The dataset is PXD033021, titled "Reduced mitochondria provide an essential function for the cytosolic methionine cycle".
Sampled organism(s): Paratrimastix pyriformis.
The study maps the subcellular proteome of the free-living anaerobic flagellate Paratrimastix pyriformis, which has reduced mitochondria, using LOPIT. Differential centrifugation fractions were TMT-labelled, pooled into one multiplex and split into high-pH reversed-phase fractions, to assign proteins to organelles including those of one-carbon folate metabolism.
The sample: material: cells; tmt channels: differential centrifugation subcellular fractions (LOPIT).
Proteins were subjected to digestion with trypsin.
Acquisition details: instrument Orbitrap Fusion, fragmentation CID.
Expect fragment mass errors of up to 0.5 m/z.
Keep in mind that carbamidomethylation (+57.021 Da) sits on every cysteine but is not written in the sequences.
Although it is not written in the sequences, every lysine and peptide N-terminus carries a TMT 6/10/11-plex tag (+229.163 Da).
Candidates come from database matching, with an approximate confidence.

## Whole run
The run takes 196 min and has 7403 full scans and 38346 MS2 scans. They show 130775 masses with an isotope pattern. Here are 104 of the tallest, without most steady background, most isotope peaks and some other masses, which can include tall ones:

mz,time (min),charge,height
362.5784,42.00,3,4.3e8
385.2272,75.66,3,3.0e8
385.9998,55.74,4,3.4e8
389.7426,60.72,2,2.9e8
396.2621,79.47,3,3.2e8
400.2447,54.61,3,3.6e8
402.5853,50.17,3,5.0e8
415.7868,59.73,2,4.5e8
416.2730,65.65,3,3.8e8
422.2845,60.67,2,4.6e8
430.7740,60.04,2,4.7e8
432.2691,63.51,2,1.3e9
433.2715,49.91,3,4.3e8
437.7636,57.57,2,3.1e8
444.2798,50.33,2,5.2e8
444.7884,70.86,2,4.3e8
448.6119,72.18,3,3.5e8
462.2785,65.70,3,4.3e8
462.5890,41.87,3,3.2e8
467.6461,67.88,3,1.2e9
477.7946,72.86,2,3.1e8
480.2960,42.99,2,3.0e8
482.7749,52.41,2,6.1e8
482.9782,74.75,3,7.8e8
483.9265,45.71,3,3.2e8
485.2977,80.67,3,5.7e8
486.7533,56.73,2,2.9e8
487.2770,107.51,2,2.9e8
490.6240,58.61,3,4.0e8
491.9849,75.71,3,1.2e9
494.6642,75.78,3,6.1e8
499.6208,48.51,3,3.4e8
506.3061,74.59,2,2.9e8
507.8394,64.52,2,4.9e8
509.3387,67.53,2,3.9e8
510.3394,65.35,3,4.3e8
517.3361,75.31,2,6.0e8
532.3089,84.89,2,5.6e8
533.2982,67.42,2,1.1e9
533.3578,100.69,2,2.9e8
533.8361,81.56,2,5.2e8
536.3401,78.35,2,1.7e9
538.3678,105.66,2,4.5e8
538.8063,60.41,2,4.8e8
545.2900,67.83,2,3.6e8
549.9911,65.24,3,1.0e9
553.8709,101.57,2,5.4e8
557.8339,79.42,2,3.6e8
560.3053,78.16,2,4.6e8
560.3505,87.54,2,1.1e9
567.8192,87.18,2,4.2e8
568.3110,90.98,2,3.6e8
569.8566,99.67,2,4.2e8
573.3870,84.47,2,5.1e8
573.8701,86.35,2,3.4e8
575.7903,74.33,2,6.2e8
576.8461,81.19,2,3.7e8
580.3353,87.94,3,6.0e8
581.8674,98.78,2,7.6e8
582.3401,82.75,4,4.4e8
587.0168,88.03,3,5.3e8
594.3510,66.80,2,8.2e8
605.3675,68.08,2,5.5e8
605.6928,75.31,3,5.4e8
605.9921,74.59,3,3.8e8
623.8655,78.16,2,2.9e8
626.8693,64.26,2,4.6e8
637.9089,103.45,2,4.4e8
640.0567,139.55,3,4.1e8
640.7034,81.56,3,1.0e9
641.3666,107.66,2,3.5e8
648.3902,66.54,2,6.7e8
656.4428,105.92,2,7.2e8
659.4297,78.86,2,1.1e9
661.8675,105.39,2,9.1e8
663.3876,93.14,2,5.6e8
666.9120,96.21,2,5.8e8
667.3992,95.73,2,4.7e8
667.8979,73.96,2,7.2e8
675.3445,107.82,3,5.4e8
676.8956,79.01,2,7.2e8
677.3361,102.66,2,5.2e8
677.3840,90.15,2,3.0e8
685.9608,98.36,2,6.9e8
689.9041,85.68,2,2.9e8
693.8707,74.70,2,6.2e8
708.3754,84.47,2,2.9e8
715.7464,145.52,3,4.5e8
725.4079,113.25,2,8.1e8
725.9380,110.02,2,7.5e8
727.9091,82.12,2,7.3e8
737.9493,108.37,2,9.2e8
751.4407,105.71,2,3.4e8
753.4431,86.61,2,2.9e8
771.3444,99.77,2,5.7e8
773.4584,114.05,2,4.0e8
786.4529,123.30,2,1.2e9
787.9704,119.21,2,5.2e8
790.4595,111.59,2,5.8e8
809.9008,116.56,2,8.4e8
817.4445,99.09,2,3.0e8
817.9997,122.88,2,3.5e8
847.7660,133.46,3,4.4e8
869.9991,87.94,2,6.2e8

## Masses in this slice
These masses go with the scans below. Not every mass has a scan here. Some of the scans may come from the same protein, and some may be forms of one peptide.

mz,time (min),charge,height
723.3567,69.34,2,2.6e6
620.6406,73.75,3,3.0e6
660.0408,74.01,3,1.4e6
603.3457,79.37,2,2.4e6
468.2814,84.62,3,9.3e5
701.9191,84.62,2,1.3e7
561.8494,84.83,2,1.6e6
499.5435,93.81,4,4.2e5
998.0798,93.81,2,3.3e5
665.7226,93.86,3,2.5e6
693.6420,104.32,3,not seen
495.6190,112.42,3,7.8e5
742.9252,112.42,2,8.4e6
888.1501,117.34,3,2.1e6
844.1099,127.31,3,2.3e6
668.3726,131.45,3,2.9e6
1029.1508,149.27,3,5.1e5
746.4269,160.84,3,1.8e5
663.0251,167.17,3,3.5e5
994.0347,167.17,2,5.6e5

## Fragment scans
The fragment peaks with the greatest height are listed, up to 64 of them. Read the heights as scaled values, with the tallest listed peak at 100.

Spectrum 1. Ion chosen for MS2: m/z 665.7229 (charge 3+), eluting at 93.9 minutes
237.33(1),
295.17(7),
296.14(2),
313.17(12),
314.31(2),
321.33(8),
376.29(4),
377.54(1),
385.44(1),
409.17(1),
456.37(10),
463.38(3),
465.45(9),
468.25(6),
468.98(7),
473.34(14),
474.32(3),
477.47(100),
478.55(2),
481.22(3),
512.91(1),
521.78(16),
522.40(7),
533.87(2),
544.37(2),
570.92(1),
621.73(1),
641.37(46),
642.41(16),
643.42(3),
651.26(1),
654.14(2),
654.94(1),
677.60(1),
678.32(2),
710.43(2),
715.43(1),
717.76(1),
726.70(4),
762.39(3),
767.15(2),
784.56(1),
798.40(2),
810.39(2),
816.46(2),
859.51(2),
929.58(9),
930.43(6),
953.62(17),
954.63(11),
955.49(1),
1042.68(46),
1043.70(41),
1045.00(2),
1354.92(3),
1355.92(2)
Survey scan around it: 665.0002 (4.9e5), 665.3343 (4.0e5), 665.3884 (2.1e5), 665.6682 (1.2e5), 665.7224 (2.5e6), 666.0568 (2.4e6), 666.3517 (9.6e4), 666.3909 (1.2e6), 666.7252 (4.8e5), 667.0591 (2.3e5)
Proposed peptide: PTTEGTLIPSQPAPK [99%]
Peak assignments:
376.29	y1
473.34	y2
544.37	y3
321.33	y4^2
953.62	y7
477.47	y7^2
715.43	b5
816.46	b6
929.58	b7
465.45	b7^2
1042.68	b8
521.78	b8^2
1354.92	b11
726.70	b12^2
468.25	y7-H2O^2
456.37	y2-NH3 or b7-H2O^2
641.37	y4 or y10^2
474.32	y2 iso1
930.43	b7 iso1
954.63	y7 iso1
1355.92	b11 iso1

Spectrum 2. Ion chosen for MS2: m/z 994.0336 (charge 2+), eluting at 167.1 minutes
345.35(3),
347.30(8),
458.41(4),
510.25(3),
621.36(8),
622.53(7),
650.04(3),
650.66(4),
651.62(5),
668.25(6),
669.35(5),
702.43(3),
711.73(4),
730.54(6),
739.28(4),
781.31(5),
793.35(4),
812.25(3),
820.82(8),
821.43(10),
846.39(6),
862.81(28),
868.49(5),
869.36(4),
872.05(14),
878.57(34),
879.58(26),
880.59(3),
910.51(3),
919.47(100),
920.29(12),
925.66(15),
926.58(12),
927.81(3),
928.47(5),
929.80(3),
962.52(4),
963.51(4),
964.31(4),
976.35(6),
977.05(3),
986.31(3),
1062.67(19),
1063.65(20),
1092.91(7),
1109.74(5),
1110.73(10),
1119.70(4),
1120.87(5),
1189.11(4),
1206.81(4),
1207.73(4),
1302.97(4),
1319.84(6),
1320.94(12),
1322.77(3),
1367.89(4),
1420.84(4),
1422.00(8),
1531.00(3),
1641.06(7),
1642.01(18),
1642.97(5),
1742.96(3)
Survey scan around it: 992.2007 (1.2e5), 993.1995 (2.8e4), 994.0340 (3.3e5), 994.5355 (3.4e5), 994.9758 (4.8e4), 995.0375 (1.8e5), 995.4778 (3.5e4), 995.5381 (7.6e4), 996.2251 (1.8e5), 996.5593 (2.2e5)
Proposed peptide: DIYSGLIAGSITGYTLN [99%]
Peak assignments:
347.30	y3
510.25	y4
868.49	y8
925.66	y9
1109.74	y11
345.35	b1
458.41	b2
621.36	b3
878.57	b6
1062.67	b8
1119.70	b9
1206.81	b10
1319.84	b11
1420.84	b12
1641.06	b14
1207.73	b10 iso1

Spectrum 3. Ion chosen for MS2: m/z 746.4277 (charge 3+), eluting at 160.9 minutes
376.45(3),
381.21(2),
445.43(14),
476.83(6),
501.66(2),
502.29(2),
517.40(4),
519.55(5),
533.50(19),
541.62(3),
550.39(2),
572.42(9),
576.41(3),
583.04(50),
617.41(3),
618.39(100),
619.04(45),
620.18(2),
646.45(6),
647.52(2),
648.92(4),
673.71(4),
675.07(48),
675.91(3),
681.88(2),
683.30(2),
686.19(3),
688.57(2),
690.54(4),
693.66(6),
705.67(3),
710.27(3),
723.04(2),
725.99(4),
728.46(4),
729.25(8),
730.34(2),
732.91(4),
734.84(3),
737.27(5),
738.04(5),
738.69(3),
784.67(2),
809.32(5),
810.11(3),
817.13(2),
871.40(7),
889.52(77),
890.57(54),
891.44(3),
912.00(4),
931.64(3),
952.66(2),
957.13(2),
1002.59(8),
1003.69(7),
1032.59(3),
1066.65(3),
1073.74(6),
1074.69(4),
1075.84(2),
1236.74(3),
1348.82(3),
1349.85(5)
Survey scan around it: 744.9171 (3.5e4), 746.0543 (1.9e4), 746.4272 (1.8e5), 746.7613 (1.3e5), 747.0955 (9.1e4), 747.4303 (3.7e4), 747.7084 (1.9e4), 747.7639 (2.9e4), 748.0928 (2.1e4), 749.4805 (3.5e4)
Proposed peptide: GWVPPADLVALPFQTQIR [90%]
Peak assignments:
517.40	y4
889.52	y7
1002.59	y8
1073.74	y9
572.42	b3
952.66	b7
533.50	b8^2
583.04	b9^2
618.39	b10^2
1348.82	b11
675.07	b11^2
445.43	y7^2 or a2
890.57	y7 iso1
1074.69	y9 iso1

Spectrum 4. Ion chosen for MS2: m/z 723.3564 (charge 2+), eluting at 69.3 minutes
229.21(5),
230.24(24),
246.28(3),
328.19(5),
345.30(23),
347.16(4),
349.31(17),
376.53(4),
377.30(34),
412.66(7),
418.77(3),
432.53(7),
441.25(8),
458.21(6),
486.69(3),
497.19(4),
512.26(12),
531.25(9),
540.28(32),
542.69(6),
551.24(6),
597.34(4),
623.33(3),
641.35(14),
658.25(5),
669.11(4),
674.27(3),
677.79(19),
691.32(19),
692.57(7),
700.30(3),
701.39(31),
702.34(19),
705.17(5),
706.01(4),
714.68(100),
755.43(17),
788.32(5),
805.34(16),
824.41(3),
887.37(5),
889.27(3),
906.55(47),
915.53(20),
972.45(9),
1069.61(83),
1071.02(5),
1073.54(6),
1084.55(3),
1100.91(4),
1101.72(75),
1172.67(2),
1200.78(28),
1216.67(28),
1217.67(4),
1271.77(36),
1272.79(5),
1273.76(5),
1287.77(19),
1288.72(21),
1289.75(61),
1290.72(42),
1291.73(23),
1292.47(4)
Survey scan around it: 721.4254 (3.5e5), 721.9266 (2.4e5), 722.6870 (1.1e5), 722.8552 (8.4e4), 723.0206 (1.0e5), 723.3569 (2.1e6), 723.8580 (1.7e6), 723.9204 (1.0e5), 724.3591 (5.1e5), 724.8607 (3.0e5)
Proposed peptide: FYTNCGEVAR [99%]
Peak assignments:
246.28	y2
345.30	y3
531.25	y5
691.32	y6
805.34	y7
906.55	y8
1069.61	y9
377.30	b1
540.28	b2
641.35	b3
755.43	b4
915.53	b5
972.45	b6
1101.72	b7
1200.78	b8
1271.77	b9
229.21	y2-NH3
328.19	y3-NH3
674.27	y6-NH3
788.32	y7-NH3
623.33	b3-H2O
1084.55	b7-NH3
349.31	a1
512.26	a2
1073.54	a7
1172.67	a8
714.68	precursor-H2O^2
1272.79	b9 iso1

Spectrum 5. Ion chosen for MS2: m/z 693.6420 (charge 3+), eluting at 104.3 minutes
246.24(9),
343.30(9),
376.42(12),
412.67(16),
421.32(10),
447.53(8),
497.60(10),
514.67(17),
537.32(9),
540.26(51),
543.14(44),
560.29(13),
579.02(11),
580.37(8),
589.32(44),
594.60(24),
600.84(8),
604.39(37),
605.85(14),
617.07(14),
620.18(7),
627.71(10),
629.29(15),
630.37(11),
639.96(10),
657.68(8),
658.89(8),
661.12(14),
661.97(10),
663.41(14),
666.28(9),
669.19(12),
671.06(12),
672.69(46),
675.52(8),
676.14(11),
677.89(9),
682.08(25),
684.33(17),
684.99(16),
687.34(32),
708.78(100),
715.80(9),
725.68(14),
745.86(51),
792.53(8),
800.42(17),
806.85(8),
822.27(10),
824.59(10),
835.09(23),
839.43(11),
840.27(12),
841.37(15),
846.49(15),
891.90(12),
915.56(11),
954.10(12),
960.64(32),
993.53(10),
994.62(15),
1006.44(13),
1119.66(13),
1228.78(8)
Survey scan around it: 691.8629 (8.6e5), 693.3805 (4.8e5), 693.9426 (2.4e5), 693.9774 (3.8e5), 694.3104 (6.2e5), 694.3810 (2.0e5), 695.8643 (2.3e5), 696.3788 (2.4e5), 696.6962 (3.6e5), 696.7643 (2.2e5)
Proposed peptide: DEDPCCICLFPMHR [99%]
Peak assignments:
540.26	y4
687.34	y5
800.42	y6
960.64	y7
537.32	y8^2
745.86	y11^2
589.32	b3
846.49	b5
1006.44	b6
560.29	b7^2

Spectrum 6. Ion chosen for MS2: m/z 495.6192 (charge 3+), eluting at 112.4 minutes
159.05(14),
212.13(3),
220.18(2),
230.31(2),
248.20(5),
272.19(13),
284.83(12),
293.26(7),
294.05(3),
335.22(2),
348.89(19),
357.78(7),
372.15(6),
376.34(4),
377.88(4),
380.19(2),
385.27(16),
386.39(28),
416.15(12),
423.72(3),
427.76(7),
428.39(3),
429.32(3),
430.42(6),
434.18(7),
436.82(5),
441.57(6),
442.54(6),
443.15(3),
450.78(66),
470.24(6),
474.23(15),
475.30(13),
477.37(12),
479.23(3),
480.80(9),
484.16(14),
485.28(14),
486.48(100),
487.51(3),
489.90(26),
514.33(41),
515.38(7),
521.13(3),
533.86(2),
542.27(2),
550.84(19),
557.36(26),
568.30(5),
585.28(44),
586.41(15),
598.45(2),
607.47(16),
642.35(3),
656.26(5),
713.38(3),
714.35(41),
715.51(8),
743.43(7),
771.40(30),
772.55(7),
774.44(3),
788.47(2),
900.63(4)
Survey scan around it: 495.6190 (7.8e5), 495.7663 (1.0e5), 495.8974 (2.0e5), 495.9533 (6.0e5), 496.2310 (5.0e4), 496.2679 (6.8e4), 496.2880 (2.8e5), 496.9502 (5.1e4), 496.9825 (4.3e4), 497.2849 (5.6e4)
Proposed peptide: AALTQWAELPR [99%]
Peak assignments:
272.19	y2
385.27	y3
514.33	y4
585.28	y5
293.26	y5^2
771.40	y6
386.39	y6^2
557.36	y9^2
372.15	b2
714.35	b5
357.78	b5^2
900.63	b6
486.48	b7^2
550.84	b8^2
607.47	b9^2
348.89	b5-H2O^2
477.37	b7-H2O^2
489.90	precursor-H2O^3
159.05	immonium W
515.38	y4 iso1
715.51	b5 iso1
772.55	y6 iso1

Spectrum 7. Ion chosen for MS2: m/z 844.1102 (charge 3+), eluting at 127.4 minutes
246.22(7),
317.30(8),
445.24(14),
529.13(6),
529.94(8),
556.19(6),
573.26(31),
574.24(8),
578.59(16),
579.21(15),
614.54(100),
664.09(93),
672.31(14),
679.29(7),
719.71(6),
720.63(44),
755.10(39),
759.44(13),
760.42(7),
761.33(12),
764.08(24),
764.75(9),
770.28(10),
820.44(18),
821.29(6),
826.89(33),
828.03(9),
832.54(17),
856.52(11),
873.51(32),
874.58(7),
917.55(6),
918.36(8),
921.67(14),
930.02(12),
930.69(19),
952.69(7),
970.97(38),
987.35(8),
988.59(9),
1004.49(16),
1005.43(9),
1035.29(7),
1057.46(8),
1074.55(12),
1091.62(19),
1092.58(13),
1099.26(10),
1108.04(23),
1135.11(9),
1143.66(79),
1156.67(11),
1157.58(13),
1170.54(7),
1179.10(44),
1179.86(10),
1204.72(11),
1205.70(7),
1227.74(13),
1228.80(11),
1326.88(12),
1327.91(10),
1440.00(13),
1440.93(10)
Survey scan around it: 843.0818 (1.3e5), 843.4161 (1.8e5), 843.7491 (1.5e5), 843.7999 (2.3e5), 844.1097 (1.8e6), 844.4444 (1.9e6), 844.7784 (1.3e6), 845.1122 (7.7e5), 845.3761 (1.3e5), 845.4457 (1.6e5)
Proposed peptide: ALAEQEADVAVLSMNSVQQAAR [99%]
Peak assignments:
246.22	y2
317.30	y3
445.24	y4
573.26	y5
672.31	y6
759.44	y7
873.51	y8
1004.49	y9
1091.62	y10
1204.72	y11
614.54	b4
1057.46	b8
1156.67	b9
1227.74	b10
1326.88	b11
664.09	b11^2
1440.00	b12
720.63	b12^2
764.08	b13^2
930.02	b16^2
1108.04	b19^2
1179.10	b21^2
556.19	y5-NH3
856.52	y8-NH3
1074.55	y10-NH3
755.10	b13-H2O^2
820.44	b14-H2O^2
574.24	y5 iso1
760.42	y7 iso1
874.58	y8 iso1
1005.43	y9 iso1
1092.58	y10 iso1
1205.70	y11 iso1
1228.80	b10 iso1
1327.91	b11 iso1
1440.93	b12 iso1

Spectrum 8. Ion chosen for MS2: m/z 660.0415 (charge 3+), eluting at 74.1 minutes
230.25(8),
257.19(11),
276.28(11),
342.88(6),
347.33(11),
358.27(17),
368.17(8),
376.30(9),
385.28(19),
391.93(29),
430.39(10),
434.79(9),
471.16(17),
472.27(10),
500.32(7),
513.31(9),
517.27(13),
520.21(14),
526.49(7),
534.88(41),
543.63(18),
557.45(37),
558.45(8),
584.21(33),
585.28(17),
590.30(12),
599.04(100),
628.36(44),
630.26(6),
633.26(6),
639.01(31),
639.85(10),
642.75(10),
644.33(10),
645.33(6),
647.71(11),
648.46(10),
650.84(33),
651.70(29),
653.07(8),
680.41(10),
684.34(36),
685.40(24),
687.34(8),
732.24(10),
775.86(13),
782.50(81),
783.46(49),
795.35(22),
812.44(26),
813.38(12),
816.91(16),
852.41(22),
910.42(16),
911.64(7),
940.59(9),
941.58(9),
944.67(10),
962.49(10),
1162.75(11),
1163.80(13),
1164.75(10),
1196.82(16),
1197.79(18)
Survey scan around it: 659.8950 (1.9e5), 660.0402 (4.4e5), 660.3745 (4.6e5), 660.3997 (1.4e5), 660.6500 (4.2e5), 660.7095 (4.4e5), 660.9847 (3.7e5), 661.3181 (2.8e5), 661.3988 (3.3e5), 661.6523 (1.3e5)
Proposed peptide: QNLVQQQQPQPLATR [99%]
Peak assignments:
276.28	y2
347.33	y3
782.50	y7
391.93	y7^2
910.42	y8
520.21	y9^2
584.21	y10^2
358.27	b1
684.34	b4
342.88	b4^2
812.44	b5
940.59	b6
534.88	b7^2
1196.82	b8
599.04	b8^2
816.91	b12^2
852.41	b13^2
557.45	y5 or a3
647.71	y11^2 or b9^2
783.46	y7 iso1
813.38	b5 iso1

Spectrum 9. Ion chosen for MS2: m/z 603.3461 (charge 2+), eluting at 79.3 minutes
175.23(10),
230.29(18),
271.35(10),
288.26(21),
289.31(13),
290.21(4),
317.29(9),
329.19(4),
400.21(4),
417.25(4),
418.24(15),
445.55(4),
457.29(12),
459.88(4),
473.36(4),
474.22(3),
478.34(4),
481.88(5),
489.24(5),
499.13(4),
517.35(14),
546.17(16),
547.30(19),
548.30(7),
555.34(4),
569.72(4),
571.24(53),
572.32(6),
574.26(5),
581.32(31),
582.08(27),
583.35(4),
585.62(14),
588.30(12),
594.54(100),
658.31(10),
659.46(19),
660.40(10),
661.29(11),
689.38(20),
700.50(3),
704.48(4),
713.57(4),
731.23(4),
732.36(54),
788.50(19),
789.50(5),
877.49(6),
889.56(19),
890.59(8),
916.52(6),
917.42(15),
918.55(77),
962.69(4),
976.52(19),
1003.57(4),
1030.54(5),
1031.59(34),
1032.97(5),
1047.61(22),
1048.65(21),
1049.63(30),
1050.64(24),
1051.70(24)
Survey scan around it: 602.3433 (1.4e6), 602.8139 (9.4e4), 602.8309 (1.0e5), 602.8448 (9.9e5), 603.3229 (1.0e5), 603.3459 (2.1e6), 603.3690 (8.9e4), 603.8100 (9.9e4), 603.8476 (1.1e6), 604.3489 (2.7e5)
Proposed peptide: STVSGAWLR [90%]
Peak assignments:
175.23	y1
288.26	y2
689.38	y6
788.50	y7
889.56	y8
317.29	b1
418.24	b2
517.35	b3
661.29	b5
732.36	b6
918.55	b7
1031.59	b8
457.29	y3-NH3
400.21	b2-H2O
704.48	a6
1003.57	a8
594.54	precursor-H2O^2
789.50	y7 iso1
890.59	y8 iso1

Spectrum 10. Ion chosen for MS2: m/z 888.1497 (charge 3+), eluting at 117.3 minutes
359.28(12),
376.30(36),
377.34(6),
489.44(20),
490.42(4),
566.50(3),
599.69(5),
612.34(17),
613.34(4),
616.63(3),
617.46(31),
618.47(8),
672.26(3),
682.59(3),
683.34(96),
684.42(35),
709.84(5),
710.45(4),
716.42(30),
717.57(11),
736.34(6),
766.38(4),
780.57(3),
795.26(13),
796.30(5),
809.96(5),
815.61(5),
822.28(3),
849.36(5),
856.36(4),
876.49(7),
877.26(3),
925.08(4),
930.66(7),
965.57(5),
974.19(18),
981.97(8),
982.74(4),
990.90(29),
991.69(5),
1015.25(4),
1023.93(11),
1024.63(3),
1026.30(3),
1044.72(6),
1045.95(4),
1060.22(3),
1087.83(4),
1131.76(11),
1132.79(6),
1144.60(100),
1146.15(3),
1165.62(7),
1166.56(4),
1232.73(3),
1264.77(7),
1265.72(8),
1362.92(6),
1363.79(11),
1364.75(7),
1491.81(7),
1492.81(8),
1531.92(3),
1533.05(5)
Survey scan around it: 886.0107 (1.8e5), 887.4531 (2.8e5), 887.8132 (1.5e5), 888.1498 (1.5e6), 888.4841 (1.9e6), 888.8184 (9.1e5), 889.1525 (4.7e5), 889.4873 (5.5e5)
Proposed peptide: EPGVAPPPEEEGLSNDVVQLK [99%]
Peak assignments:
376.30	y1
489.44	y2
617.46	y3
716.42	y4
815.61	y5
930.66	y6
1044.72	y7
1131.76	y8
566.50	y8^2
990.90	y16^2
1026.30	y17^2
359.28	b1
612.34	b4
683.34	b5
1232.73	b10
709.84	b12^2
1531.92	b13
766.38	b13^2
809.96	b14^2
974.19	b17^2
1023.93	b18^2
377.34	y1 iso1
490.42	y2 iso1
613.34	b4 iso1
618.47	y3 iso1
684.42	b5 iso1
717.57	y4 iso1
1132.79	y8 iso1

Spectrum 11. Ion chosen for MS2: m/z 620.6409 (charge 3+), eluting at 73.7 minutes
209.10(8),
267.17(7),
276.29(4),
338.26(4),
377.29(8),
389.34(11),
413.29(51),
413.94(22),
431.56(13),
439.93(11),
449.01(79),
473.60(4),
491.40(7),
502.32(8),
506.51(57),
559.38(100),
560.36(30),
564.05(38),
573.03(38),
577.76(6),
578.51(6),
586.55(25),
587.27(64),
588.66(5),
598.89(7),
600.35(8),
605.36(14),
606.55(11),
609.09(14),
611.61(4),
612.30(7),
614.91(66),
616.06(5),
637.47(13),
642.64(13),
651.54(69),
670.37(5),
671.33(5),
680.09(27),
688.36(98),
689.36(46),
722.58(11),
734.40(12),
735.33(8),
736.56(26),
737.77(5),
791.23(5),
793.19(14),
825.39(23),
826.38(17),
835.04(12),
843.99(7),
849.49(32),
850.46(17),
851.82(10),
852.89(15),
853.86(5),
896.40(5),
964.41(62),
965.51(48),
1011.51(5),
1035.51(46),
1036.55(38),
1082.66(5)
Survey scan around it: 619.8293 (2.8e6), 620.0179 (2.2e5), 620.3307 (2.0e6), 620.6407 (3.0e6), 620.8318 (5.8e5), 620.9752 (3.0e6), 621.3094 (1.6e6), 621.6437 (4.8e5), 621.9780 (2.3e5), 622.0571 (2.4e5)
Proposed peptide: FNNEDDAHEGLLTR [99%]
Peak assignments:
276.29	y2
389.34	y3
502.32	y4
559.38	y5
688.36	y6
825.39	y7
413.29	y7^2
896.40	y8
449.01	y8^2
1011.51	y9
506.51	y9^2
564.05	y10^2
377.29	b1
491.40	b2
605.36	b3
734.40	b4
849.49	b5
964.41	b6
1035.51	b7
651.54	b9^2
680.09	b10^2
736.56	b11^2
793.19	b12^2
670.37	y6-H2O
439.93	y8-H2O^2
577.76	b8-H2O^2
614.91	precursor-H2O^3
560.36	y5 iso1
689.36	y6 iso1
850.46	b5 iso1
965.51	b6 iso1
1036.55	b7 iso1

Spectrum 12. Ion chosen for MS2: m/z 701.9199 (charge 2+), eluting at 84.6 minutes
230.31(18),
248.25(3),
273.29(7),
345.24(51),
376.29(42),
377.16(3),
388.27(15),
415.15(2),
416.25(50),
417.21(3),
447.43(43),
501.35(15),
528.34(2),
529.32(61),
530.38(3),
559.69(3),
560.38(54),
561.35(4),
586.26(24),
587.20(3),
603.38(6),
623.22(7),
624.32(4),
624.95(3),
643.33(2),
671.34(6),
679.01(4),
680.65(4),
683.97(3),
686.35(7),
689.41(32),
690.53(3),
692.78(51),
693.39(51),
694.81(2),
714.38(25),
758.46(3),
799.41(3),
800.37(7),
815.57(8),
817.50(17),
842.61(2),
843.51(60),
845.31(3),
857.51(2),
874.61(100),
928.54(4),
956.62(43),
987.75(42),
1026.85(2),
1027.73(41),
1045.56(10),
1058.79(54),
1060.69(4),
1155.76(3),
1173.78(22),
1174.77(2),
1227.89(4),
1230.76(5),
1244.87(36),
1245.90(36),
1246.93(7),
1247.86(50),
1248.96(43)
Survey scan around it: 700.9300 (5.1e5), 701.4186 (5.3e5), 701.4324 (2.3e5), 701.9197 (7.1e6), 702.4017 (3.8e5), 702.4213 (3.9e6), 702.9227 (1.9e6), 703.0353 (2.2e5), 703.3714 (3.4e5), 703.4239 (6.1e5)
Proposed peptide: DALGQELAK [99%]
Peak assignments:
376.29	y1
447.43	y2
560.38	y3
689.41	y4
817.50	y5
874.61	y6
987.75	y7
1058.79	y8
345.24	b1
416.25	b2
529.32	b3
586.26	b4
714.38	b5
843.51	b6
956.62	b7
1027.73	b8
671.34	y4-H2O
799.41	y5-H2O
857.51	y6-NH3
388.27	a2
501.35	a3
815.57	a6
928.54	a7
692.78	precursor-H2O^2
377.16	y1 iso1
417.21	b2 iso1
530.38	b3 iso1
561.35	y3 iso1
587.20	b4 iso1
690.53	y4 iso1

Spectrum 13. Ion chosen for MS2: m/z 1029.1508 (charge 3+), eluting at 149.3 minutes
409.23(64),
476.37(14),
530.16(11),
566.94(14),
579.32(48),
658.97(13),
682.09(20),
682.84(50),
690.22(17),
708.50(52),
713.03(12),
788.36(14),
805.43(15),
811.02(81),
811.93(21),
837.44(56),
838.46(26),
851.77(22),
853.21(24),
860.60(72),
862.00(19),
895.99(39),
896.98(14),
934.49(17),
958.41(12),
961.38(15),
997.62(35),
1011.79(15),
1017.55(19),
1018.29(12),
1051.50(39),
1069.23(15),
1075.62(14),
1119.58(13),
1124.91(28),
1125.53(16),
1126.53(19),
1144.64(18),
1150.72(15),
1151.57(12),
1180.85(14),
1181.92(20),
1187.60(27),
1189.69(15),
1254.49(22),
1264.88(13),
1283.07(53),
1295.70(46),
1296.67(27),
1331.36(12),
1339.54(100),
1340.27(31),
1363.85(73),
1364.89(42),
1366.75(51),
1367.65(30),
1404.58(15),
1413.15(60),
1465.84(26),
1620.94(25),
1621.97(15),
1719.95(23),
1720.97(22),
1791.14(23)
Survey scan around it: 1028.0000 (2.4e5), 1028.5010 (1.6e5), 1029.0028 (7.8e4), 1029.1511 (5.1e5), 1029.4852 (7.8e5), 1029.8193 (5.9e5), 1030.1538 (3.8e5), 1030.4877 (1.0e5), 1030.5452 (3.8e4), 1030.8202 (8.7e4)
Proposed peptide: FVDVDESENVQEVADEDVEEGLFSR [99%]
Peak assignments:
409.23	y3
579.32	y5
708.50	y6
837.44	y7
1051.50	y9
1295.70	y11
1366.75	y12
1465.84	y13
862.00	y15^2
476.37	b2
805.43	b5
934.49	b6
1150.72	b8
1264.88	b9
1363.85	b10
1620.94	b12
811.02	b12^2
1719.95	b13
860.60	b13^2
1791.14	b14
895.99	b14^2
1018.29	b16^2
1075.62	b17^2
1254.49	b20^2
1283.07	b21^2
1339.54	b22^2
1413.15	b23^2
853.21	y15-H2O^2
851.77	b13-H2O^2
1180.85	y10 or b19-H2O^2
1189.69	b19^2 or y21-H2O^2
838.46	y7 iso1
1151.57	b8 iso1
1296.67	y11 iso1
1364.89	b10 iso1
1367.65	y12 iso1
1621.97	b12 iso1
1720.97	b13 iso1

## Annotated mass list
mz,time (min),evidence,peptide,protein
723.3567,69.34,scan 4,FYTNCGEVAR,RING-type E3 ubiquitin transferase (A0ABQ8UZ66)
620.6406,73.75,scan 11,FNNEDDAHEGLLTR,RING-type E3 ubiquitin transferase (A0ABQ8UZ66)
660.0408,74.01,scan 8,QNLVQQQQPQPLATR,RING-type E3 ubiquitin transferase (A0ABQ8UZ66)
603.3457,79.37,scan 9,STVSGAWLR,RING-type E3 ubiquitin transferase (A0ABQ8UZ66)
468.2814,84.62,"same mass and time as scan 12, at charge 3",DALGQELAK,E3 ubiquitin-protein ligase HECTD1 (A0ABQ8UEP8)
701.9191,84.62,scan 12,DALGQELAK,E3 ubiquitin-protein ligase HECTD1 (A0ABQ8UEP8)
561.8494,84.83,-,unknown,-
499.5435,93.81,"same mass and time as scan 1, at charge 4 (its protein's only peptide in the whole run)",PTTEGTLIPSQPAPK,Coatomer subunit beta (A0ABQ8U621) (rests on one peptide)
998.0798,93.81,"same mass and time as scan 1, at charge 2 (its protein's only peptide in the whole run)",PTTEGTLIPSQPAPK,Coatomer subunit beta (A0ABQ8U621) (rests on one peptide)
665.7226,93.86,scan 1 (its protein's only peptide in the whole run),PTTEGTLIPSQPAPK,Coatomer subunit beta (A0ABQ8U621) (rests on one peptide)
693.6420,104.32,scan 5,DEDPCCICLFPMHR,RING-type E3 ubiquitin transferase (A0ABQ8UZ66)
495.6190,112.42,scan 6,AALTQWAELPR,E3 ubiquitin-protein ligase HECTD1 (A0ABQ8UEP8)
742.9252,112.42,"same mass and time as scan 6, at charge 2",AALTQWAELPR,E3 ubiquitin-protein ligase HECTD1 (A0ABQ8UEP8)
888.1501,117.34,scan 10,EPGVAPPPEEEGLSNDVVQLK,RING-type E3 ubiquitin transferase (A0ABQ8UZ66)
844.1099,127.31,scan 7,ALAEQEADVAVLSMNSVQQAAR,RING-type E3 ubiquitin transferase (A0ABQ8UZ66)
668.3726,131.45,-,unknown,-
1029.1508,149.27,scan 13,FVDVDESENVQEVADEDVEEGLFSR,RING-type E3 ubiquitin transferase (A0ABQ8UZ66)
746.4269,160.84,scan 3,GWVPPADLVALPFQTQIR,RING-type E3 ubiquitin transferase (A0ABQ8UZ66)
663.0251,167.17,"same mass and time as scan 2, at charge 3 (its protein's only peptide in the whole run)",DIYSGLIAGSITGYTLN,Mitochondrial import inner membrane translocase subunit TIM22 (M4QSK9) (rests on one peptide)
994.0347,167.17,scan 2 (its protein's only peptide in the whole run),DIYSGLIAGSITGYTLN,Mitochondrial import inner membrane translocase subunit TIM22 (M4QSK9) (rests on one peptide)

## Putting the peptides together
- Scans 3, 4, 5, 7, 8, 9, 10, 11 and 13: 9 peptides of RING-type E3 ubiquitin transferase (PAPYR_300, A0ABQ8UZ66). These scans cover residues 67-101, 114-122, 290-314, 329-343, 716-725, 821-834, 854-871 and 895-916 of its 1088 residues.
- Scans 6 and 12: 2 peptides of E3 ubiquitin-protein ligase HECTD1 (PAPYR_9172, A0ABQ8UEP8). These scans cover residues 331-339 and 430-440 of its 794 residues.